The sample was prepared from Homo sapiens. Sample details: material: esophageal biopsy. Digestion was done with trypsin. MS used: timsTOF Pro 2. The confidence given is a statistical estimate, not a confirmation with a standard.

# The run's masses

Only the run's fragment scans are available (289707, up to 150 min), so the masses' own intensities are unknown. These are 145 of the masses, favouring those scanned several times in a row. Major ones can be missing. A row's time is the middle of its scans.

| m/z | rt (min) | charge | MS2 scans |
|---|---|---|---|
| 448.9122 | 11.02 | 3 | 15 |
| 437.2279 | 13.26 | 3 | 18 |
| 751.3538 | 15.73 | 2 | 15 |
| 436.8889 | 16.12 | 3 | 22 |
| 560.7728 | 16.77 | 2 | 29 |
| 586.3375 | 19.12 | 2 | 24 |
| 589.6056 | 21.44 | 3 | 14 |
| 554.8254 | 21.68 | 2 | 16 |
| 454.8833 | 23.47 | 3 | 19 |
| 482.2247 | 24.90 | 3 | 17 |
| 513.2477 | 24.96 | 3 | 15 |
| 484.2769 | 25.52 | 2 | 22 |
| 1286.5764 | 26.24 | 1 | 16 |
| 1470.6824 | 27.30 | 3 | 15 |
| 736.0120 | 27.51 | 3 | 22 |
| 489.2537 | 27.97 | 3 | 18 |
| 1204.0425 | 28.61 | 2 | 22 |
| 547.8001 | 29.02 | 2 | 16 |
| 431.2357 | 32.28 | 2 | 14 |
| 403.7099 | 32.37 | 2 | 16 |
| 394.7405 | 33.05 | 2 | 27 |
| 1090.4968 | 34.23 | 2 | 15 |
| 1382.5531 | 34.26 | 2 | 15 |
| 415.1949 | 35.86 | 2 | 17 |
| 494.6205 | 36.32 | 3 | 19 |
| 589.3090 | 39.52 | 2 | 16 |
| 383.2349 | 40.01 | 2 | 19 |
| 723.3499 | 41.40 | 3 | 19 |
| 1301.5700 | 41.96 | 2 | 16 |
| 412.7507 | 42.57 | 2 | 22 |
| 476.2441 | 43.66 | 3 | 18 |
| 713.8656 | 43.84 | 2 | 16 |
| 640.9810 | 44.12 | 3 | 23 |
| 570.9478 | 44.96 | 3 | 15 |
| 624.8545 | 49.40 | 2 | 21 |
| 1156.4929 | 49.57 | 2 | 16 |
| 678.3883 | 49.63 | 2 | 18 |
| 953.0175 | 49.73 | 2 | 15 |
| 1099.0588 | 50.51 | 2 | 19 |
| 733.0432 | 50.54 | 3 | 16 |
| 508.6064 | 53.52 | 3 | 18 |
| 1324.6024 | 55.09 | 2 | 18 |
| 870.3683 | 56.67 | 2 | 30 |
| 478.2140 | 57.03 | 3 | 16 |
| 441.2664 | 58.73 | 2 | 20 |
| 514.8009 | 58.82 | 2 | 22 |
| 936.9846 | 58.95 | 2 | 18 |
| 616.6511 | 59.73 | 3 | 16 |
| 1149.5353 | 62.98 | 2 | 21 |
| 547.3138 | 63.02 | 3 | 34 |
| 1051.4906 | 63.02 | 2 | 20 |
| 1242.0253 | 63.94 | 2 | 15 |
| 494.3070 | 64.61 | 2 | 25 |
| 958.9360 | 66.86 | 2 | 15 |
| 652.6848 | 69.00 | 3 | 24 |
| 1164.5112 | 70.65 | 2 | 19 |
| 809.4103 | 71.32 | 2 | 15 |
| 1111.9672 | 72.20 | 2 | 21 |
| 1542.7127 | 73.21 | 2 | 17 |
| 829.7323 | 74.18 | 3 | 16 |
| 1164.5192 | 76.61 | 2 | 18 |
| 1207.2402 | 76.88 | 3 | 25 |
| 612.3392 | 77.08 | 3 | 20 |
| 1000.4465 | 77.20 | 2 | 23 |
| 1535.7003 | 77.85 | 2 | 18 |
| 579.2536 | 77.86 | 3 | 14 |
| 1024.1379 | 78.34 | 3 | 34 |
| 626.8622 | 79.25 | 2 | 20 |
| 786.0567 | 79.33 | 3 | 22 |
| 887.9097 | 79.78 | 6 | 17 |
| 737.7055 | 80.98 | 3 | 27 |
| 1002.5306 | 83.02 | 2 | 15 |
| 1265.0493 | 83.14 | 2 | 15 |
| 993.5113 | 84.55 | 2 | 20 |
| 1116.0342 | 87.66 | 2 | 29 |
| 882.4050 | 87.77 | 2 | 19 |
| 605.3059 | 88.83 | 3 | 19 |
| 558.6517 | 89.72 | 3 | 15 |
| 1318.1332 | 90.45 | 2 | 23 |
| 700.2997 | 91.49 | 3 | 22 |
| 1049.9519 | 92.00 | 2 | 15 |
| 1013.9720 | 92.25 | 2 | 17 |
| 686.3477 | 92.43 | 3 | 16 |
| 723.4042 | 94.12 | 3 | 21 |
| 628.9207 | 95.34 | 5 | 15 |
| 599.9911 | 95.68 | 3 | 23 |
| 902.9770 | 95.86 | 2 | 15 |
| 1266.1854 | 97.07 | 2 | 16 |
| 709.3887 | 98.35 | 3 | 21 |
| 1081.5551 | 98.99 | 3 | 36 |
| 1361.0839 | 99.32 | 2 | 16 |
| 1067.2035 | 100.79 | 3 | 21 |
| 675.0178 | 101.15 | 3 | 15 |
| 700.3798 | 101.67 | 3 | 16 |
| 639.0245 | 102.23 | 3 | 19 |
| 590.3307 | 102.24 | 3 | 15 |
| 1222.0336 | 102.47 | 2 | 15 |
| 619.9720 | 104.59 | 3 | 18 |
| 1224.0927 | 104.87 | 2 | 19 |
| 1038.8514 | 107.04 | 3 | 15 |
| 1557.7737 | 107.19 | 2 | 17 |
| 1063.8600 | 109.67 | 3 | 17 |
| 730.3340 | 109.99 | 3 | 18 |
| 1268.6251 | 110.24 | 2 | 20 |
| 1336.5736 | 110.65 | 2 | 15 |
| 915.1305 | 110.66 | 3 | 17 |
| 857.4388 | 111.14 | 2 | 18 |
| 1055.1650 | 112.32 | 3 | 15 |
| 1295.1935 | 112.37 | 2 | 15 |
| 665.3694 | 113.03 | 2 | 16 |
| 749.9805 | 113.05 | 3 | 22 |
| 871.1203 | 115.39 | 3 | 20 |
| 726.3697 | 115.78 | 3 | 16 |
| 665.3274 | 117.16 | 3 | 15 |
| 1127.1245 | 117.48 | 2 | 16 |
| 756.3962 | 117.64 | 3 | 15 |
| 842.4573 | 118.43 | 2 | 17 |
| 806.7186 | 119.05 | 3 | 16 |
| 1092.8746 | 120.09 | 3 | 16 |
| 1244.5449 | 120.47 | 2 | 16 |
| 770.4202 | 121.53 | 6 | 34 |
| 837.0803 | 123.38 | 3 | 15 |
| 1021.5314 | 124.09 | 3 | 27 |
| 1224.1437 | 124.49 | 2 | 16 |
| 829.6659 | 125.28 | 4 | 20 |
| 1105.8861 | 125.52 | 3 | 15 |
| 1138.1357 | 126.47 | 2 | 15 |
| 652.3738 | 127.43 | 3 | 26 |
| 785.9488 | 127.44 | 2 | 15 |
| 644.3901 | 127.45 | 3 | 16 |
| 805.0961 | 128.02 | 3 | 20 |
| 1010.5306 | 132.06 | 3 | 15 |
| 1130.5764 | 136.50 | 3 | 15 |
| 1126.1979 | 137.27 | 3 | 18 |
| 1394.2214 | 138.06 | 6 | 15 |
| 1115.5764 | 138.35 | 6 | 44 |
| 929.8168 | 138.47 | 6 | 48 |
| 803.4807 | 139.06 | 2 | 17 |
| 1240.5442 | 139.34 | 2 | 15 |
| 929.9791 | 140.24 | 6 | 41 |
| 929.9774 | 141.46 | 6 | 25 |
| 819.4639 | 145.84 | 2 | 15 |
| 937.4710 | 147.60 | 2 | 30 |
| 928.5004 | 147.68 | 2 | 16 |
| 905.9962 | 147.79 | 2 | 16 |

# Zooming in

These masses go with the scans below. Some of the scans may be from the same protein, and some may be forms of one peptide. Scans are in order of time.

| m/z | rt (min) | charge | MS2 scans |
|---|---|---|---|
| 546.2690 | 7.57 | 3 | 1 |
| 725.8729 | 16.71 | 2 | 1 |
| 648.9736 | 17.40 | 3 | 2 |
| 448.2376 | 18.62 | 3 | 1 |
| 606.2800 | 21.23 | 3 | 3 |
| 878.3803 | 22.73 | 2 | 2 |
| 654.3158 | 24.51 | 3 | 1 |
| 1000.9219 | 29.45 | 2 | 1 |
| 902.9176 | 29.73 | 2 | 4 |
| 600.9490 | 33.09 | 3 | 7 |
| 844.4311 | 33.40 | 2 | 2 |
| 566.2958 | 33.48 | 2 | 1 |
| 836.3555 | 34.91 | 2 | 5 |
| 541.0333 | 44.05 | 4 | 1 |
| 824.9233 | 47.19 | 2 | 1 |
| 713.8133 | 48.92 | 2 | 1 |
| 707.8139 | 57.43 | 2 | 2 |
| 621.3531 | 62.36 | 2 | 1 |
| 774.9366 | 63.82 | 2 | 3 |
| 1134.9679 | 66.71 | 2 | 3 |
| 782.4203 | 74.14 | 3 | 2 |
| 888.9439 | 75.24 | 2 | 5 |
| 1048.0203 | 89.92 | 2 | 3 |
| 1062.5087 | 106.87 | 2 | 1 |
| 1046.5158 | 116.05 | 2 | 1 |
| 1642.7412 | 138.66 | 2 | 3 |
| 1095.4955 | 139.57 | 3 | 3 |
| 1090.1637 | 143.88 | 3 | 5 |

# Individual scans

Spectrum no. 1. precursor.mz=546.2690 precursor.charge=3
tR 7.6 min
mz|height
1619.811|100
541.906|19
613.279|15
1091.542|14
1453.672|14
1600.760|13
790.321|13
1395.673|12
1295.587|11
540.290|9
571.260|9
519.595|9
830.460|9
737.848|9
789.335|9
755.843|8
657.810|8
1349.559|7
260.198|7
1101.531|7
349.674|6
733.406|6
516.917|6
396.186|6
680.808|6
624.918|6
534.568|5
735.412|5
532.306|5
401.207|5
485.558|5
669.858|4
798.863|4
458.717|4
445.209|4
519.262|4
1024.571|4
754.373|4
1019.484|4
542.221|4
Top candidate: QLM[Oxidation]HSGHPSEKEIK
Assignment confidence: 90%
Close rivals: none close
Fragment annotation:
260.198 → y2
733.406 → y6
830.460 → y7
1395.673 → y12
613.279 → b5
680.808 → b12-NH3++

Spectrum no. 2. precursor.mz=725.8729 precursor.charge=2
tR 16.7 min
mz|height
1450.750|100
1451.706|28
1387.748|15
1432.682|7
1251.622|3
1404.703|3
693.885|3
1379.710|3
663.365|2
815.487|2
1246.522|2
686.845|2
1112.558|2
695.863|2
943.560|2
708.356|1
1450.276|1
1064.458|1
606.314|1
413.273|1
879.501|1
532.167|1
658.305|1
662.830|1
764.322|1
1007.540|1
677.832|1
Top candidate: AKDEQSAVSM[Oxidation]LKK
Assignment confidence: 90%
Close rivals: none close
Fragment annotation:
879.501 → y8
1007.540 → y9
1251.622 → y11
1379.710 → y12
943.560 → y9-CH4SO
1112.558 → b11-CH4SO
693.885 → p-CH4SO++
1450.750 → p

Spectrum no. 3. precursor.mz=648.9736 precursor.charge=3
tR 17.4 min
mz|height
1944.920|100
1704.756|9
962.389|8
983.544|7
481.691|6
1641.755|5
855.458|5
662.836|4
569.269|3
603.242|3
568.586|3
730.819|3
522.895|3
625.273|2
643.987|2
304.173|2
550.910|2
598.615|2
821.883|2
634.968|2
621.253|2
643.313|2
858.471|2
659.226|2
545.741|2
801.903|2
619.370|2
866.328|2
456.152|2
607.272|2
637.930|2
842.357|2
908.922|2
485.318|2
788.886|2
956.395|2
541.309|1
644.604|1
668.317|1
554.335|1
Top candidate: KIKDPDASKPEDW[Oxidation]DER
Assignment confidence: 40%
Close rivals: none close
Fragment annotation:
621.253 → y4
962.389 → y7
481.691 → y7++
545.741 → y8++
730.819 → y12++
568.586 → y14+++
908.922 → y15++
855.458 → b8
983.544 → b9
662.836 → b12++
1641.755 → b14
603.242 → y4-H2O
643.313 → p-NH3+++
1944.920 → p
659.226 → internal-PEDW[Oxidation]D

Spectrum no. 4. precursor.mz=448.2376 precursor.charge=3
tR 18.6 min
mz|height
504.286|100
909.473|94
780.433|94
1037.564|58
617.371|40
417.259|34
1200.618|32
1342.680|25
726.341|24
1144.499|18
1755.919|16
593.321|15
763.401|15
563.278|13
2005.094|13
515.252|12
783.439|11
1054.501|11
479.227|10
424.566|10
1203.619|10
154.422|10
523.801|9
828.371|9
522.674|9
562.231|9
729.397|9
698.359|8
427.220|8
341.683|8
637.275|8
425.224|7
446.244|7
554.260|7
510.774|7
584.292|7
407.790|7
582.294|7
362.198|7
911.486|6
Top candidate: AAYKEYISNKR
Assignment confidence: 99%
Close rivals: none close
Fragment annotation:
417.259 → y3
504.286 → y4
617.371 → y5
780.433 → y6
909.473 → y7
1037.564 → y8
1200.618 → y9
563.278 → b5
726.341 → b6
763.401 → y6-NH3
510.774 → y8-NH3++

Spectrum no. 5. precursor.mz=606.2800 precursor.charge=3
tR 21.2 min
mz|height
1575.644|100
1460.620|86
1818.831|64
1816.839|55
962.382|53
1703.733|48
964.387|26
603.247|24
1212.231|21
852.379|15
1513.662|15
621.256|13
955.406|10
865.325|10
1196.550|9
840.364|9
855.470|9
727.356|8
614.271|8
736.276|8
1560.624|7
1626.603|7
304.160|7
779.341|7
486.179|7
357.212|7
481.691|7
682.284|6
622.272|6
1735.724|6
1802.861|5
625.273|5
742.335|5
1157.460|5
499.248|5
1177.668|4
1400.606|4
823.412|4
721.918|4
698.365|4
Top candidate: IKDPDASKPEDW[Oxidation]DER
Assignment confidence: 75%
Close rivals: none close
Fragment annotation:
304.160 → y2
621.256 → y4
736.276 → y5
865.325 → y6
962.382 → y7
481.691 → y7++
682.284 → y11++
1460.620 → y12
1575.644 → y13
1703.733 → y14
852.379 → y14++
357.212 → b3
727.356 → b7
1196.550 → b11
1513.662 → b13
603.247 → y4-H2O
499.248 → internal-PDASK

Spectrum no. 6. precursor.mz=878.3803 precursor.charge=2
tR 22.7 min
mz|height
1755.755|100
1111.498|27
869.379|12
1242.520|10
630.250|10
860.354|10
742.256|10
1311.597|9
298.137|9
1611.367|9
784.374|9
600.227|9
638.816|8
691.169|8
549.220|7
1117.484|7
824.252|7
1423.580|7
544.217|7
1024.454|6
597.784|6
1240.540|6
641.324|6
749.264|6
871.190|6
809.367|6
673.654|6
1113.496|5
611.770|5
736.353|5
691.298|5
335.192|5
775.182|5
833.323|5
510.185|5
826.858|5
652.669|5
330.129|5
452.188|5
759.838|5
Top candidate: VSEEAESQQQW[Trp->Kynurenin]DTSK
Assignment confidence: 35%
Close rivals: none close
Fragment annotation:
335.192 → y3
1024.454 → y8
1111.498 → y9
1240.540 → y10
1311.597 → y11
860.354 → b8
611.770 → y10-H2O++
1423.580 → y12-NH3
298.137 → b3-H2O
869.379 → p-H2O++
1755.755 → p
330.129 → internal-EEA

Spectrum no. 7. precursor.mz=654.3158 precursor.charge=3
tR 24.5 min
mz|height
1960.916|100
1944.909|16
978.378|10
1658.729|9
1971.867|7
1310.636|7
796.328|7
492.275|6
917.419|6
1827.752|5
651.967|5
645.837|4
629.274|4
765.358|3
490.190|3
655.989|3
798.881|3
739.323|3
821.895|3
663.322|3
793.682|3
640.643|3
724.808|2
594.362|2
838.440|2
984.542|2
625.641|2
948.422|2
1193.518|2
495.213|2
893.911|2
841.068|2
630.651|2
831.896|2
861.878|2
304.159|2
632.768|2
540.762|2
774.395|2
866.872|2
Top candidate: KIKDPDASKPEDW[Dioxidation]DER
Assignment confidence: 35%
Close rivals: none close
Fragment annotation:
304.159 → y2
978.378 → y7
1193.518 → y9
632.768 → y10++
796.328 → y13++
492.275 → b9++
893.911 → b15++
838.440 → b8-NH3
1960.916 → p

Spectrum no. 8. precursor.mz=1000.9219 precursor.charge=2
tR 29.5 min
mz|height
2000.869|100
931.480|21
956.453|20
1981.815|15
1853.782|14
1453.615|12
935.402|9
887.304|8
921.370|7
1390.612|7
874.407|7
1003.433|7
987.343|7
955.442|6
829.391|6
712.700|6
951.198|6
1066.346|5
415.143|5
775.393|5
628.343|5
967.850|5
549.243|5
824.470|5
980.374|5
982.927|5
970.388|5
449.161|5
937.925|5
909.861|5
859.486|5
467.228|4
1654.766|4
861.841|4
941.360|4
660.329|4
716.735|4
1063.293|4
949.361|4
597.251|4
Top candidate: M[Oxidation]AETVDTSEM[Oxidation]VNGATEQR
Assignment confidence: 60%
Close rivals: none close
Fragment annotation:
1453.615 → y13
1853.782 → y17
980.374 → b9

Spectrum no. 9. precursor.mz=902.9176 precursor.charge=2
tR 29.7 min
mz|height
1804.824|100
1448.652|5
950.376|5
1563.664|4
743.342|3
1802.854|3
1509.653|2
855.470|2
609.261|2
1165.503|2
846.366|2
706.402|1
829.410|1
Top candidate: IKDPDASKPEDW[Trp->Kynurenin]DER
Assignment confidence: 35%
Close rivals: none close
Fragment annotation:
609.261 → y4
950.376 → y7
1165.503 → y9
1448.652 → y12
1563.664 → y13
846.366 → y14++
855.470 → b8
1804.824 → p

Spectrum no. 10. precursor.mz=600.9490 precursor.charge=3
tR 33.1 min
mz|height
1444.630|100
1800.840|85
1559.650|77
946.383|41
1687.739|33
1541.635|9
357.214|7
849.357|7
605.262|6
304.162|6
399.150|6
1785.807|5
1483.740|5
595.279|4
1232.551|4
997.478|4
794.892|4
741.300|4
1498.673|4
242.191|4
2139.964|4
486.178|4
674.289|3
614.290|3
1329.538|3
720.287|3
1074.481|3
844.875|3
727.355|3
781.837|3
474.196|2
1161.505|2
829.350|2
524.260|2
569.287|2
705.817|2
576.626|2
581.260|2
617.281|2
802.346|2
Top candidate: IKDPDASKPEDWDER
Assignment confidence: 99%
Close rivals: none close
Fragment annotation:
304.162 → y2
605.262 → y4
720.287 → y5
946.383 → y7
1074.481 → y8
1161.505 → y9
581.260 → y9++
1232.551 → y10
674.289 → y11++
1444.630 → y12
1559.650 → y13
1687.739 → y14
357.214 → b3
569.287 → b5
727.355 → b7
1329.538 → y11-H2O
1541.635 → y13-H2O
595.279 → p-NH3+++
399.150 → internal-DPDA

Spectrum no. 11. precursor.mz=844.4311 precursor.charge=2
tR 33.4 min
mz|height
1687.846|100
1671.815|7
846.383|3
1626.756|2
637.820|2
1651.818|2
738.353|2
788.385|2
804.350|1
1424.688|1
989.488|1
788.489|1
Top candidate: LVSDGNINSDRIQEK
Assignment confidence: 60%
Close rivals: none close
Fragment annotation:
989.488 → y8
738.353 → y13++

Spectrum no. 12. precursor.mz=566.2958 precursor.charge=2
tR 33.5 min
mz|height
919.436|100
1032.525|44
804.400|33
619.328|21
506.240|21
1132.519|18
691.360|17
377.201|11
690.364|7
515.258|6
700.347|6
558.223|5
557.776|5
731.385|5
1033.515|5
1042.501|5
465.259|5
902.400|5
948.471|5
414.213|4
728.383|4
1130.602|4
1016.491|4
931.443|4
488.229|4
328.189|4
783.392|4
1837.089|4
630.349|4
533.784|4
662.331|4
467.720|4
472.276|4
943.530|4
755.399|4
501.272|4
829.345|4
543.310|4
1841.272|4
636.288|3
Top candidate: VLDNAIETEK
Assignment confidence: 99%
Close rivals: none close
Fragment annotation:
377.201 → y3
506.240 → y4
619.328 → y5
690.364 → y6
804.400 → y7
919.436 → y8
1032.525 → y9
328.189 → b3
755.399 → b7
488.229 → y4-H2O
902.400 → y8-NH3
557.776 → p-NH3++

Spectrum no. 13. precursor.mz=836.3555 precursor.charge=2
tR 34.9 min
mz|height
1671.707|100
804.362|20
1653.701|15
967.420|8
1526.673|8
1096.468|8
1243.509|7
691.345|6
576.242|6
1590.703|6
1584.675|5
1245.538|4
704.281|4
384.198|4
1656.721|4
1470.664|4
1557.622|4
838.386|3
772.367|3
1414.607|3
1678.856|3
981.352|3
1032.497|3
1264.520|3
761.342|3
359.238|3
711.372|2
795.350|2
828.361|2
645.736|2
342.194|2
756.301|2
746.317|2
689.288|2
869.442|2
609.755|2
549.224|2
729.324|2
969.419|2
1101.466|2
Top candidate: SGGGGLM[Oxidation]EEM[Dioxidation]NAMLAR
Assignment confidence: 40%
Close rivals: none close
Fragment annotation:
359.238 → y3
838.386 → y7
967.420 → y8
1096.468 → y9
1243.509 → y10
1584.675 → y15
576.242 → b7
804.362 → p-CH4SO++
1671.707 → p

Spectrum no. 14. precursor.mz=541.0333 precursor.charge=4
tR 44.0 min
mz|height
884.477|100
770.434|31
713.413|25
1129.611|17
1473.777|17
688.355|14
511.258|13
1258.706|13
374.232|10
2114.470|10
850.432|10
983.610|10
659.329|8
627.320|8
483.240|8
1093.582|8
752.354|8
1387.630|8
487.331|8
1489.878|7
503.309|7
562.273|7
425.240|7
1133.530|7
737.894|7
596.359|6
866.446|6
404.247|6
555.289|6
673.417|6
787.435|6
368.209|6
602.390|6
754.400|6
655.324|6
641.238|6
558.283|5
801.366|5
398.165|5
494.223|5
Top candidate: EGM[Oxidation]QLISEKPETEAVVKEK
Assignment confidence: 90%
Close rivals: none close
Fragment annotation:
404.247 → y3
503.309 → y4
602.390 → y5
673.417 → y6
1129.611 → y10
1473.777 → y13
398.165 → b4-CH4SO

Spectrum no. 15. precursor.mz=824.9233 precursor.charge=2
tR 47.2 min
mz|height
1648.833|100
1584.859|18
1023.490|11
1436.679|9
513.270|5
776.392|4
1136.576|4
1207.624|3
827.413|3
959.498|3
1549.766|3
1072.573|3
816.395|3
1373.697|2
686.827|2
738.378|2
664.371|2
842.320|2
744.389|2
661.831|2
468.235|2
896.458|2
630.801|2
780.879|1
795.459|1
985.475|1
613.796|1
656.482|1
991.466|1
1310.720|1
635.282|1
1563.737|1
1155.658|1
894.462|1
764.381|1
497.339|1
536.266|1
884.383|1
Against scan 12, the neutral mass is about 517.26 Da heavier. Moved by the same mass: that scan's y3 to 894.462 (y7 here), y4 to 1023.490 (y8 here), y5 to 1136.576 (y9 here), y6 to 1207.624 (y10 here), y8 to 1436.679 (y12 here).
Top candidate: VLDNAIETEKM[Oxidation]IEK
Assignment confidence: 99%
Close rivals: none close
Fragment annotation:
536.266 → y4
664.371 → y5
894.462 → y7
1023.490 → y8
1136.576 → y9
1207.624 → y10
1436.679 → y12
1549.766 → y13
513.270 → b5
985.475 → b9
630.801 → b11++
1373.697 → b12
776.392 → y6-NH3
959.498 → y8-CH4SO
1072.573 → y9-CH4SO
738.378 → b7-NH3
816.395 → p-NH3++
1648.833 → p

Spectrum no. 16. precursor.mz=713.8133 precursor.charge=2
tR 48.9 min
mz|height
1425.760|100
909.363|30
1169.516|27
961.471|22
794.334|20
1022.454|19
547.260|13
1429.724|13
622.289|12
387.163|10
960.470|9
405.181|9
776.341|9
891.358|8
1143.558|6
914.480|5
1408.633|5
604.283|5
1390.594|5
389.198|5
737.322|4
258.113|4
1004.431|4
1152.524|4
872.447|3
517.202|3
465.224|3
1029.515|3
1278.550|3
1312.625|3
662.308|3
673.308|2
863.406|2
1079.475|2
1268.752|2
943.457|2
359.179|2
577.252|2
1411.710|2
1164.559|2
Top candidate: EQFLDGDGW[Oxidation]TSR
Assignment confidence: 70%
Close rivals: none close
Fragment annotation:
622.289 → y5
737.322 → y6
794.334 → y7
909.363 → y8
1022.454 → y9
1169.516 → y10
258.113 → b2
405.181 → b3
547.260 → y4-H2O
604.283 → y5-H2O
776.341 → y7-H2O
891.358 → y8-H2O
1004.431 → y9-H2O
387.163 → b3-H2O

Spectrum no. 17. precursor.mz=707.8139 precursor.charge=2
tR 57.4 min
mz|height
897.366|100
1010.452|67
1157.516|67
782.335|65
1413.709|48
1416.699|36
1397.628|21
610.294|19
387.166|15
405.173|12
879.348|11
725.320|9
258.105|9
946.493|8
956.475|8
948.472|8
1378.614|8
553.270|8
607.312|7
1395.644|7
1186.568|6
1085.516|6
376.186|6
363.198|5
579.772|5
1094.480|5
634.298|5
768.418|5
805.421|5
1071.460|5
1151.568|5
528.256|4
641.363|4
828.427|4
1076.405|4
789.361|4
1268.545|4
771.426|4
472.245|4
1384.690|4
Top candidate: EQFLDGDGW[Trp->Kynurenin]TSR
Assignment confidence: 90%
Close rivals: none close
Fragment annotation:
363.198 → y3
553.270 → y4
610.294 → y5
725.320 → y6
782.335 → y7
897.366 → y8
1010.452 → y9
1157.516 → y10
258.105 → b2
405.173 → b3
879.348 → y8-H2O
1268.545 → y11-NH3
634.298 → y11-H2O++
387.166 → b3-H2O
376.186 → internal-FLD

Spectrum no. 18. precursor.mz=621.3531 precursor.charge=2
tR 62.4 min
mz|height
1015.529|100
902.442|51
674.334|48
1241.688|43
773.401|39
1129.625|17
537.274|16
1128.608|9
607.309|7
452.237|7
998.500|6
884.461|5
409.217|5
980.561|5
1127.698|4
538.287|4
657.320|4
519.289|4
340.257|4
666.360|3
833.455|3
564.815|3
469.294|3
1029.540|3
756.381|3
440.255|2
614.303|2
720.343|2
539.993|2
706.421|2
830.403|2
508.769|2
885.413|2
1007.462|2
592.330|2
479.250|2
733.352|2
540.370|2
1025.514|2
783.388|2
Top candidate: LILEVHQFSR
Assignment confidence: 99%
Close rivals: none close
Fragment annotation:
409.217 → y3
537.274 → y4
674.334 → y5
773.401 → y6
902.442 → y7
1015.529 → y8
1128.608 → y9
564.815 → y9++
340.257 → b3
469.294 → b4
980.561 → b8
756.381 → y6-NH3
885.413 → y7-NH3
998.500 → y8-NH3
1241.688 → p

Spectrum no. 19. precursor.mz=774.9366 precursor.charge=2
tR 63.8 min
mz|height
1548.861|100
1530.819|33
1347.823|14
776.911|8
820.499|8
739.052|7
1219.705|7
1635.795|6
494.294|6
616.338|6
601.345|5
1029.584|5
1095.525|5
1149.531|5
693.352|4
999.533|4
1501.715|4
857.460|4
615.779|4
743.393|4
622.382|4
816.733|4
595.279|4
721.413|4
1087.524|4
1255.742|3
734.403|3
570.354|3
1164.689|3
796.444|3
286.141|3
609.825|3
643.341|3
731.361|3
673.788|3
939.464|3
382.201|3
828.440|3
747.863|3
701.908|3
Top candidate: SNKGQTLVVQFTVK
Assignment confidence: 65%
Close rivals: none close
Fragment annotation:
494.294 → y4
721.413 → y6
820.499 → y7
1219.705 → y11
1347.823 → y12
601.345 → y11-H2O++
643.341 → b12-H2O++

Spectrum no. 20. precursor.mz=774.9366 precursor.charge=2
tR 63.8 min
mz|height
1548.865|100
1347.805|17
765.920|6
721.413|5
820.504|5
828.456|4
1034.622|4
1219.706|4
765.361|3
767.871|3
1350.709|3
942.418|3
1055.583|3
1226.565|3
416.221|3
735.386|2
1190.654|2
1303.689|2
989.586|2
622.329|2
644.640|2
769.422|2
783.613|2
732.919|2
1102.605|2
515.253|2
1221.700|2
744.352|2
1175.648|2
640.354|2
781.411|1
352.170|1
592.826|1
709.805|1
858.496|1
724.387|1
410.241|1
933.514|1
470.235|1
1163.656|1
Top candidate: SNKGQTLVVQFTVK
Assignment confidence: 99%
Close rivals: none close
Fragment annotation:
721.413 → y6
820.504 → y7
1034.622 → y9
1219.706 → y11
1347.805 → y12
515.253 → b5
828.456 → b8
1055.583 → b10
1303.689 → b12
592.826 → b11-H2O++
1548.865 → p

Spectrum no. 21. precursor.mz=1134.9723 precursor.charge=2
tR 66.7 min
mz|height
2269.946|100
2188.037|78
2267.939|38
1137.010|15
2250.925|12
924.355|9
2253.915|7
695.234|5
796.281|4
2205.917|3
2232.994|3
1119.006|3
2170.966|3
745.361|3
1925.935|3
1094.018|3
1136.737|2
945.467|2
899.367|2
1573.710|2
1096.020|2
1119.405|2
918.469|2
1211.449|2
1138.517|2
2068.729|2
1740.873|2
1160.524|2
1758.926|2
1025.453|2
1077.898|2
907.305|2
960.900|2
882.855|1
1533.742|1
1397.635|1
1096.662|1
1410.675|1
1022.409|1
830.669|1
Top candidate: DMGEM[Dioxidation]VTQGQTDAQYM[Oxidation]FLR
Assignment confidence: 30%
Close rivals: DM[Dioxidation]GEMVTQGQTDAQYM[Oxidation]FLR, 5%
The peaks do not settle the modification site.
Fragment annotation, taking the likeliest candidate:
745.361 → y5
1160.524 → y9
695.234 → b6
796.281 → b7
924.355 → b8
907.305 → b8-NH3

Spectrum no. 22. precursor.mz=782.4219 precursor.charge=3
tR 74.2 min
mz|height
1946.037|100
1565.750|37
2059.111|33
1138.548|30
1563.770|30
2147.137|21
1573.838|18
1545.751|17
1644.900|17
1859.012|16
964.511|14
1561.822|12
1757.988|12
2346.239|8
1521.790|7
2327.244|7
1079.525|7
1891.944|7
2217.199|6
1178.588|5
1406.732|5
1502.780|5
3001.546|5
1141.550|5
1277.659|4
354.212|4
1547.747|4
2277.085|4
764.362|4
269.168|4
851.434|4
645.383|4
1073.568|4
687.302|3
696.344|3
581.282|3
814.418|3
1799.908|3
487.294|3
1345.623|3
Top candidate: AGASISTLAGLSLKEGEDQKEIK
Assignment confidence: 90%
Close rivals: none close
Fragment annotation:
645.383 → y5
1573.838 → y14
1644.900 → y15
1757.988 → y16
1859.012 → y17
1946.037 → y18
2059.111 → y19
1073.568 → y20++
2217.199 → y21
814.418 → y15-NH3++
964.511 → y18-H2O++

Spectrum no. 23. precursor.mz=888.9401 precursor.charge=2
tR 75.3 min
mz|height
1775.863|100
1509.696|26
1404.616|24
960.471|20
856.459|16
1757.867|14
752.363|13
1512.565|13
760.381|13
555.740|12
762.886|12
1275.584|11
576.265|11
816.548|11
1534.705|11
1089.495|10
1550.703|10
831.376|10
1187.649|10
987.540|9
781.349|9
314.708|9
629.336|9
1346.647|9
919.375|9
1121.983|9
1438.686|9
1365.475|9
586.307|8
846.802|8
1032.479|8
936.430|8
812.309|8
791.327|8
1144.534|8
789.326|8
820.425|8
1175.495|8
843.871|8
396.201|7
Top candidate: LLGM[Oxidation]GLSEAEAIGADSAR
Assignment confidence: 90%
Close rivals: none close
Fragment annotation:
576.265 → y6
760.381 → y8
960.471 → y10
1346.647 → y14
1550.703 → y16

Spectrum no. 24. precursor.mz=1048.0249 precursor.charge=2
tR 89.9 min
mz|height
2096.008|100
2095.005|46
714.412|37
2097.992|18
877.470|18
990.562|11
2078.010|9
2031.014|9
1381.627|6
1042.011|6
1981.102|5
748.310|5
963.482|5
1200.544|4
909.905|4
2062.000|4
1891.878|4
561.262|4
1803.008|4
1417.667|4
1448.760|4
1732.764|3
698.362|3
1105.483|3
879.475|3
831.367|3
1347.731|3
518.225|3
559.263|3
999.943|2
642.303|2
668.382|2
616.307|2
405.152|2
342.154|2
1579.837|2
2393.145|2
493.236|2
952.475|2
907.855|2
Top candidate: M[Oxidation]GEAIETTQQLYPSLLER
Assignment confidence: 90%
Close rivals: none close
Fragment annotation:
714.412 → y6
877.470 → y7
990.562 → y8
1347.731 → y11
1448.760 → y12
518.225 → b5
748.310 → b7
1105.483 → b10
1381.627 → b12
831.367 → b8-H2O
1200.544 → b11-H2O

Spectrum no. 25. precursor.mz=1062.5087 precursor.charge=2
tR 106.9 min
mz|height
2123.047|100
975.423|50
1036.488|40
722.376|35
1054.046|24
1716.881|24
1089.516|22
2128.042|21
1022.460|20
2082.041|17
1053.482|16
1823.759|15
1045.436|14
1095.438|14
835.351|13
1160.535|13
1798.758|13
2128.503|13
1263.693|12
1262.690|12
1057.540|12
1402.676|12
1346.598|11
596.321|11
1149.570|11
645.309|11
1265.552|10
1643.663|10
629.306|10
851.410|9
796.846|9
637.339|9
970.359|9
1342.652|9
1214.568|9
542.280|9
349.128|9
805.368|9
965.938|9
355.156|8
Top candidate: DASVAEAW[Dioxidation]LLGQEPYLSSR
Assignment confidence: 35%
Close rivals: none close
Fragment annotation:
722.376 → y6
851.410 → y7
1036.488 → y9
1149.570 → y10
975.423 → b9
355.156 → b4-H2O
1053.482 → p-H2O++

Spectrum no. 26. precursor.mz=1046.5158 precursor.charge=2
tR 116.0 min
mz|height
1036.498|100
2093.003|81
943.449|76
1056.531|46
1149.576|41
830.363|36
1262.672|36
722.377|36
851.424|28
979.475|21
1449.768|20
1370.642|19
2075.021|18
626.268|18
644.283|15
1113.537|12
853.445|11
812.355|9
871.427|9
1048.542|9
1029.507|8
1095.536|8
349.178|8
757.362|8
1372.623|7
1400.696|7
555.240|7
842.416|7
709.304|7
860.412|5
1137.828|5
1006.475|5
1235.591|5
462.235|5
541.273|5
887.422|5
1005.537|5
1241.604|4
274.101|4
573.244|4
Top candidate: DASVAEAWLLGQEPYLSSR
Assignment confidence: 99%
Close rivals: none close
Fragment annotation:
349.178 → y3
722.377 → y6
851.424 → y7
979.475 → y8
1036.498 → y9
1149.576 → y10
1262.672 → y11
274.101 → b3
573.244 → b6
644.283 → b7
830.363 → b8
943.449 → b9
1056.531 → b10
1113.537 → b11
1241.604 → b12
1370.642 → b13
555.240 → b6-H2O
626.268 → b7-H2O
812.355 → b8-H2O
1095.536 → b11-H2O

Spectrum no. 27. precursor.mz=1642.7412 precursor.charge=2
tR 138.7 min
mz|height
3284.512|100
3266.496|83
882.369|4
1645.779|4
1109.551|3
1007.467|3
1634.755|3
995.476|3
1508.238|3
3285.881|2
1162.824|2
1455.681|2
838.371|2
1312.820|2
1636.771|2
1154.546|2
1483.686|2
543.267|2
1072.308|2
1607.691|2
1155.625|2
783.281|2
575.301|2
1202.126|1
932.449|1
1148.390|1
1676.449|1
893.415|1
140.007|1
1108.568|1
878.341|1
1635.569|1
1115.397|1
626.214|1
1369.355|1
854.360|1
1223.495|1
Top candidate: unknown

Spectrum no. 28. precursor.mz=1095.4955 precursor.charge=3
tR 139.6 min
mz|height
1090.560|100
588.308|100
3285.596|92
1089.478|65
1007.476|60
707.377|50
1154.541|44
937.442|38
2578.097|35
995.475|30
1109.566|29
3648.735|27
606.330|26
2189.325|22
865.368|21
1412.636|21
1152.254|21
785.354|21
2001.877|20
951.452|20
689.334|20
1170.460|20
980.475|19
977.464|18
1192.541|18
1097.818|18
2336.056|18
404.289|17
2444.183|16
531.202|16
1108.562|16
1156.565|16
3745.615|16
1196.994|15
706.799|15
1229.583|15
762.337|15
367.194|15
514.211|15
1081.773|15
Top candidate: SGTIFDNFLITNDEAYAEEFGNETW[Oxidation]GVTK
Assignment confidence: 35%
Close rivals: none close
Fragment annotation:
606.330 → y5
707.377 → y6
1007.476 → y9
1154.541 → y10
1412.636 → y12
995.475 → b9
1108.562 → b10
2001.877 → b18
2578.097 → b23
588.308 → y5-H2O
865.368 → b8-NH3
977.464 → b9-H2O
1090.560 → b10-H2O
1089.478 → p-H2O+++

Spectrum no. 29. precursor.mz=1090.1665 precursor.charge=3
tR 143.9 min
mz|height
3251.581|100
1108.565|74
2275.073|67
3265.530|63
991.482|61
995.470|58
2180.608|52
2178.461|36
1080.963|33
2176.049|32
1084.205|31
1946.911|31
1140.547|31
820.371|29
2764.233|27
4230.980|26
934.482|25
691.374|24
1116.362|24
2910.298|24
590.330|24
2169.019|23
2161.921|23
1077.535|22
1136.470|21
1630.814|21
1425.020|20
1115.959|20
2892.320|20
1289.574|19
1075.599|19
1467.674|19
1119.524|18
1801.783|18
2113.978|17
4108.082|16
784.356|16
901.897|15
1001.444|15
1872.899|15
Top candidate: SGTIFDNFLITNDEAYAEEFGNETWGVTK
Assignment confidence: 90%
Close rivals: none close
Fragment annotation:
590.330 → y5
691.374 → y6
991.482 → y9
1467.674 → y13
1080.963 → y19++
2910.298 → y25
995.470 → b9
1108.565 → b10
2892.320 → y25-H2O

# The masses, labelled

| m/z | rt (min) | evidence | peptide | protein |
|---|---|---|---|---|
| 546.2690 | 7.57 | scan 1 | QLM[Oxidation]HSGHPSEKEIK | SPTBN1 |
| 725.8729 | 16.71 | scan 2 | AKDEQSAVSM[Oxidation]LKK | SPTBN1 |
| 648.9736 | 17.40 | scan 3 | KIKDPDASKPEDW[Oxidation]DER (only a guess) | CALR, if the peptide is right |
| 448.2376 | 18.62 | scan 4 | AAYKEYISNKR | UBTF |
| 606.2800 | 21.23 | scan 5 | IKDPDASKPEDW[Oxidation]DER (uncertain) | CALR, if the peptide is right |
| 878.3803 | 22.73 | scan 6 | VSEEAESQQQW[Trp->Kynurenin]DTSK (only a guess) | SPTBN1, if the peptide is right |
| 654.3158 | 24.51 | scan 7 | KIKDPDASKPEDW[Dioxidation]DER (only a guess) | CALR, if the peptide is right |
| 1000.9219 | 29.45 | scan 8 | M[Oxidation]AETVDTSEM[Oxidation]VNGATEQR (uncertain) | SPTBN1, if the peptide is right |
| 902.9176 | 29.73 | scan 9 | IKDPDASKPEDW[Trp->Kynurenin]DER (only a guess) | CALR, if the peptide is right |
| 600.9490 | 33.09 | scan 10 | IKDPDASKPEDWDER | CALR |
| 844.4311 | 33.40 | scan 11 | LVSDGNINSDRIQEK (uncertain) | SPTBN1, if the peptide is right |
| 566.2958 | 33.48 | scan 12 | VLDNAIETEK | SPTBN1 |
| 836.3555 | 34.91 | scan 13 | SGGGGLM[Oxidation]EEM[Dioxidation]NAMLAR (only a guess) | VASP, if the peptide is right |
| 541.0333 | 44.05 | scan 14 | EGM[Oxidation]QLISEKPETEAVVKEK | SPTBN1 |
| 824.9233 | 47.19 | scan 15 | VLDNAIETEKM[Oxidation]IEK | SPTBN1 |
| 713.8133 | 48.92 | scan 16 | EQFLDGDGW[Oxidation]TSR (uncertain) | CALR, if the peptide is right |
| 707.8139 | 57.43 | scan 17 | EQFLDGDGW[Trp->Kynurenin]TSR | CALR |
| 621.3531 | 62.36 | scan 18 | LILEVHQFSR | SPTBN1 |
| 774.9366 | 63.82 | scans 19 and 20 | SNKGQTLVVQFTVK | CALR |
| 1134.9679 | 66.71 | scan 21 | DMGEM[Dioxidation]VTQGQTDAQYM[Oxidation]FLR (only a guess) | SPTBN1, if the peptide is right |
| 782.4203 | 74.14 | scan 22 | AGASISTLAGLSLKEGEDQKEIK | DCTN4 |
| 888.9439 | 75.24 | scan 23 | LLGM[Oxidation]GLSEAEAIGADSAR | PIH1D1 |
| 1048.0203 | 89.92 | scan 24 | M[Oxidation]GEAIETTQQLYPSLLER | RANBP9 |
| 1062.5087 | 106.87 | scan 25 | DASVAEAW[Dioxidation]LLGQEPYLSSR (only a guess) | SPTBN1, if the peptide is right |
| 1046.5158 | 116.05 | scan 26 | DASVAEAWLLGQEPYLSSR | SPTBN1 |
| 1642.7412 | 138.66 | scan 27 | not assigned | - |
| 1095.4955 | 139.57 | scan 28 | SGTIFDNFLITNDEAYAEEFGNETW[Oxidation]GVTK (only a guess) | CALR, if the peptide is right |
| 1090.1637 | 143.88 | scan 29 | SGTIFDNFLITNDEAYAEEFGNETWGVTK | CALR |

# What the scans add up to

- Scans 1, 2, 12, 14, 15, 18 and 26: 7 peptides of Spectrin beta chain, non-erythrocytic 1 (SPTBN1, Q01082). These scans cover residues 293-306, 914-927, 1336-1354, 1621-1633 and 2015-2043 of its 2364 residues. Scans 6, 8, 11, 21 and 25 may belong here too.
- Scans 10, 17, 20 and 29: 4 peptides of Calreticulin (CALR, P27797). These scans cover residues 25-36, 85-98, 208-222 and 323-351 of its 417 residues. Scans 3, 5, 7, 9, 16, 19 and 28 may belong here too.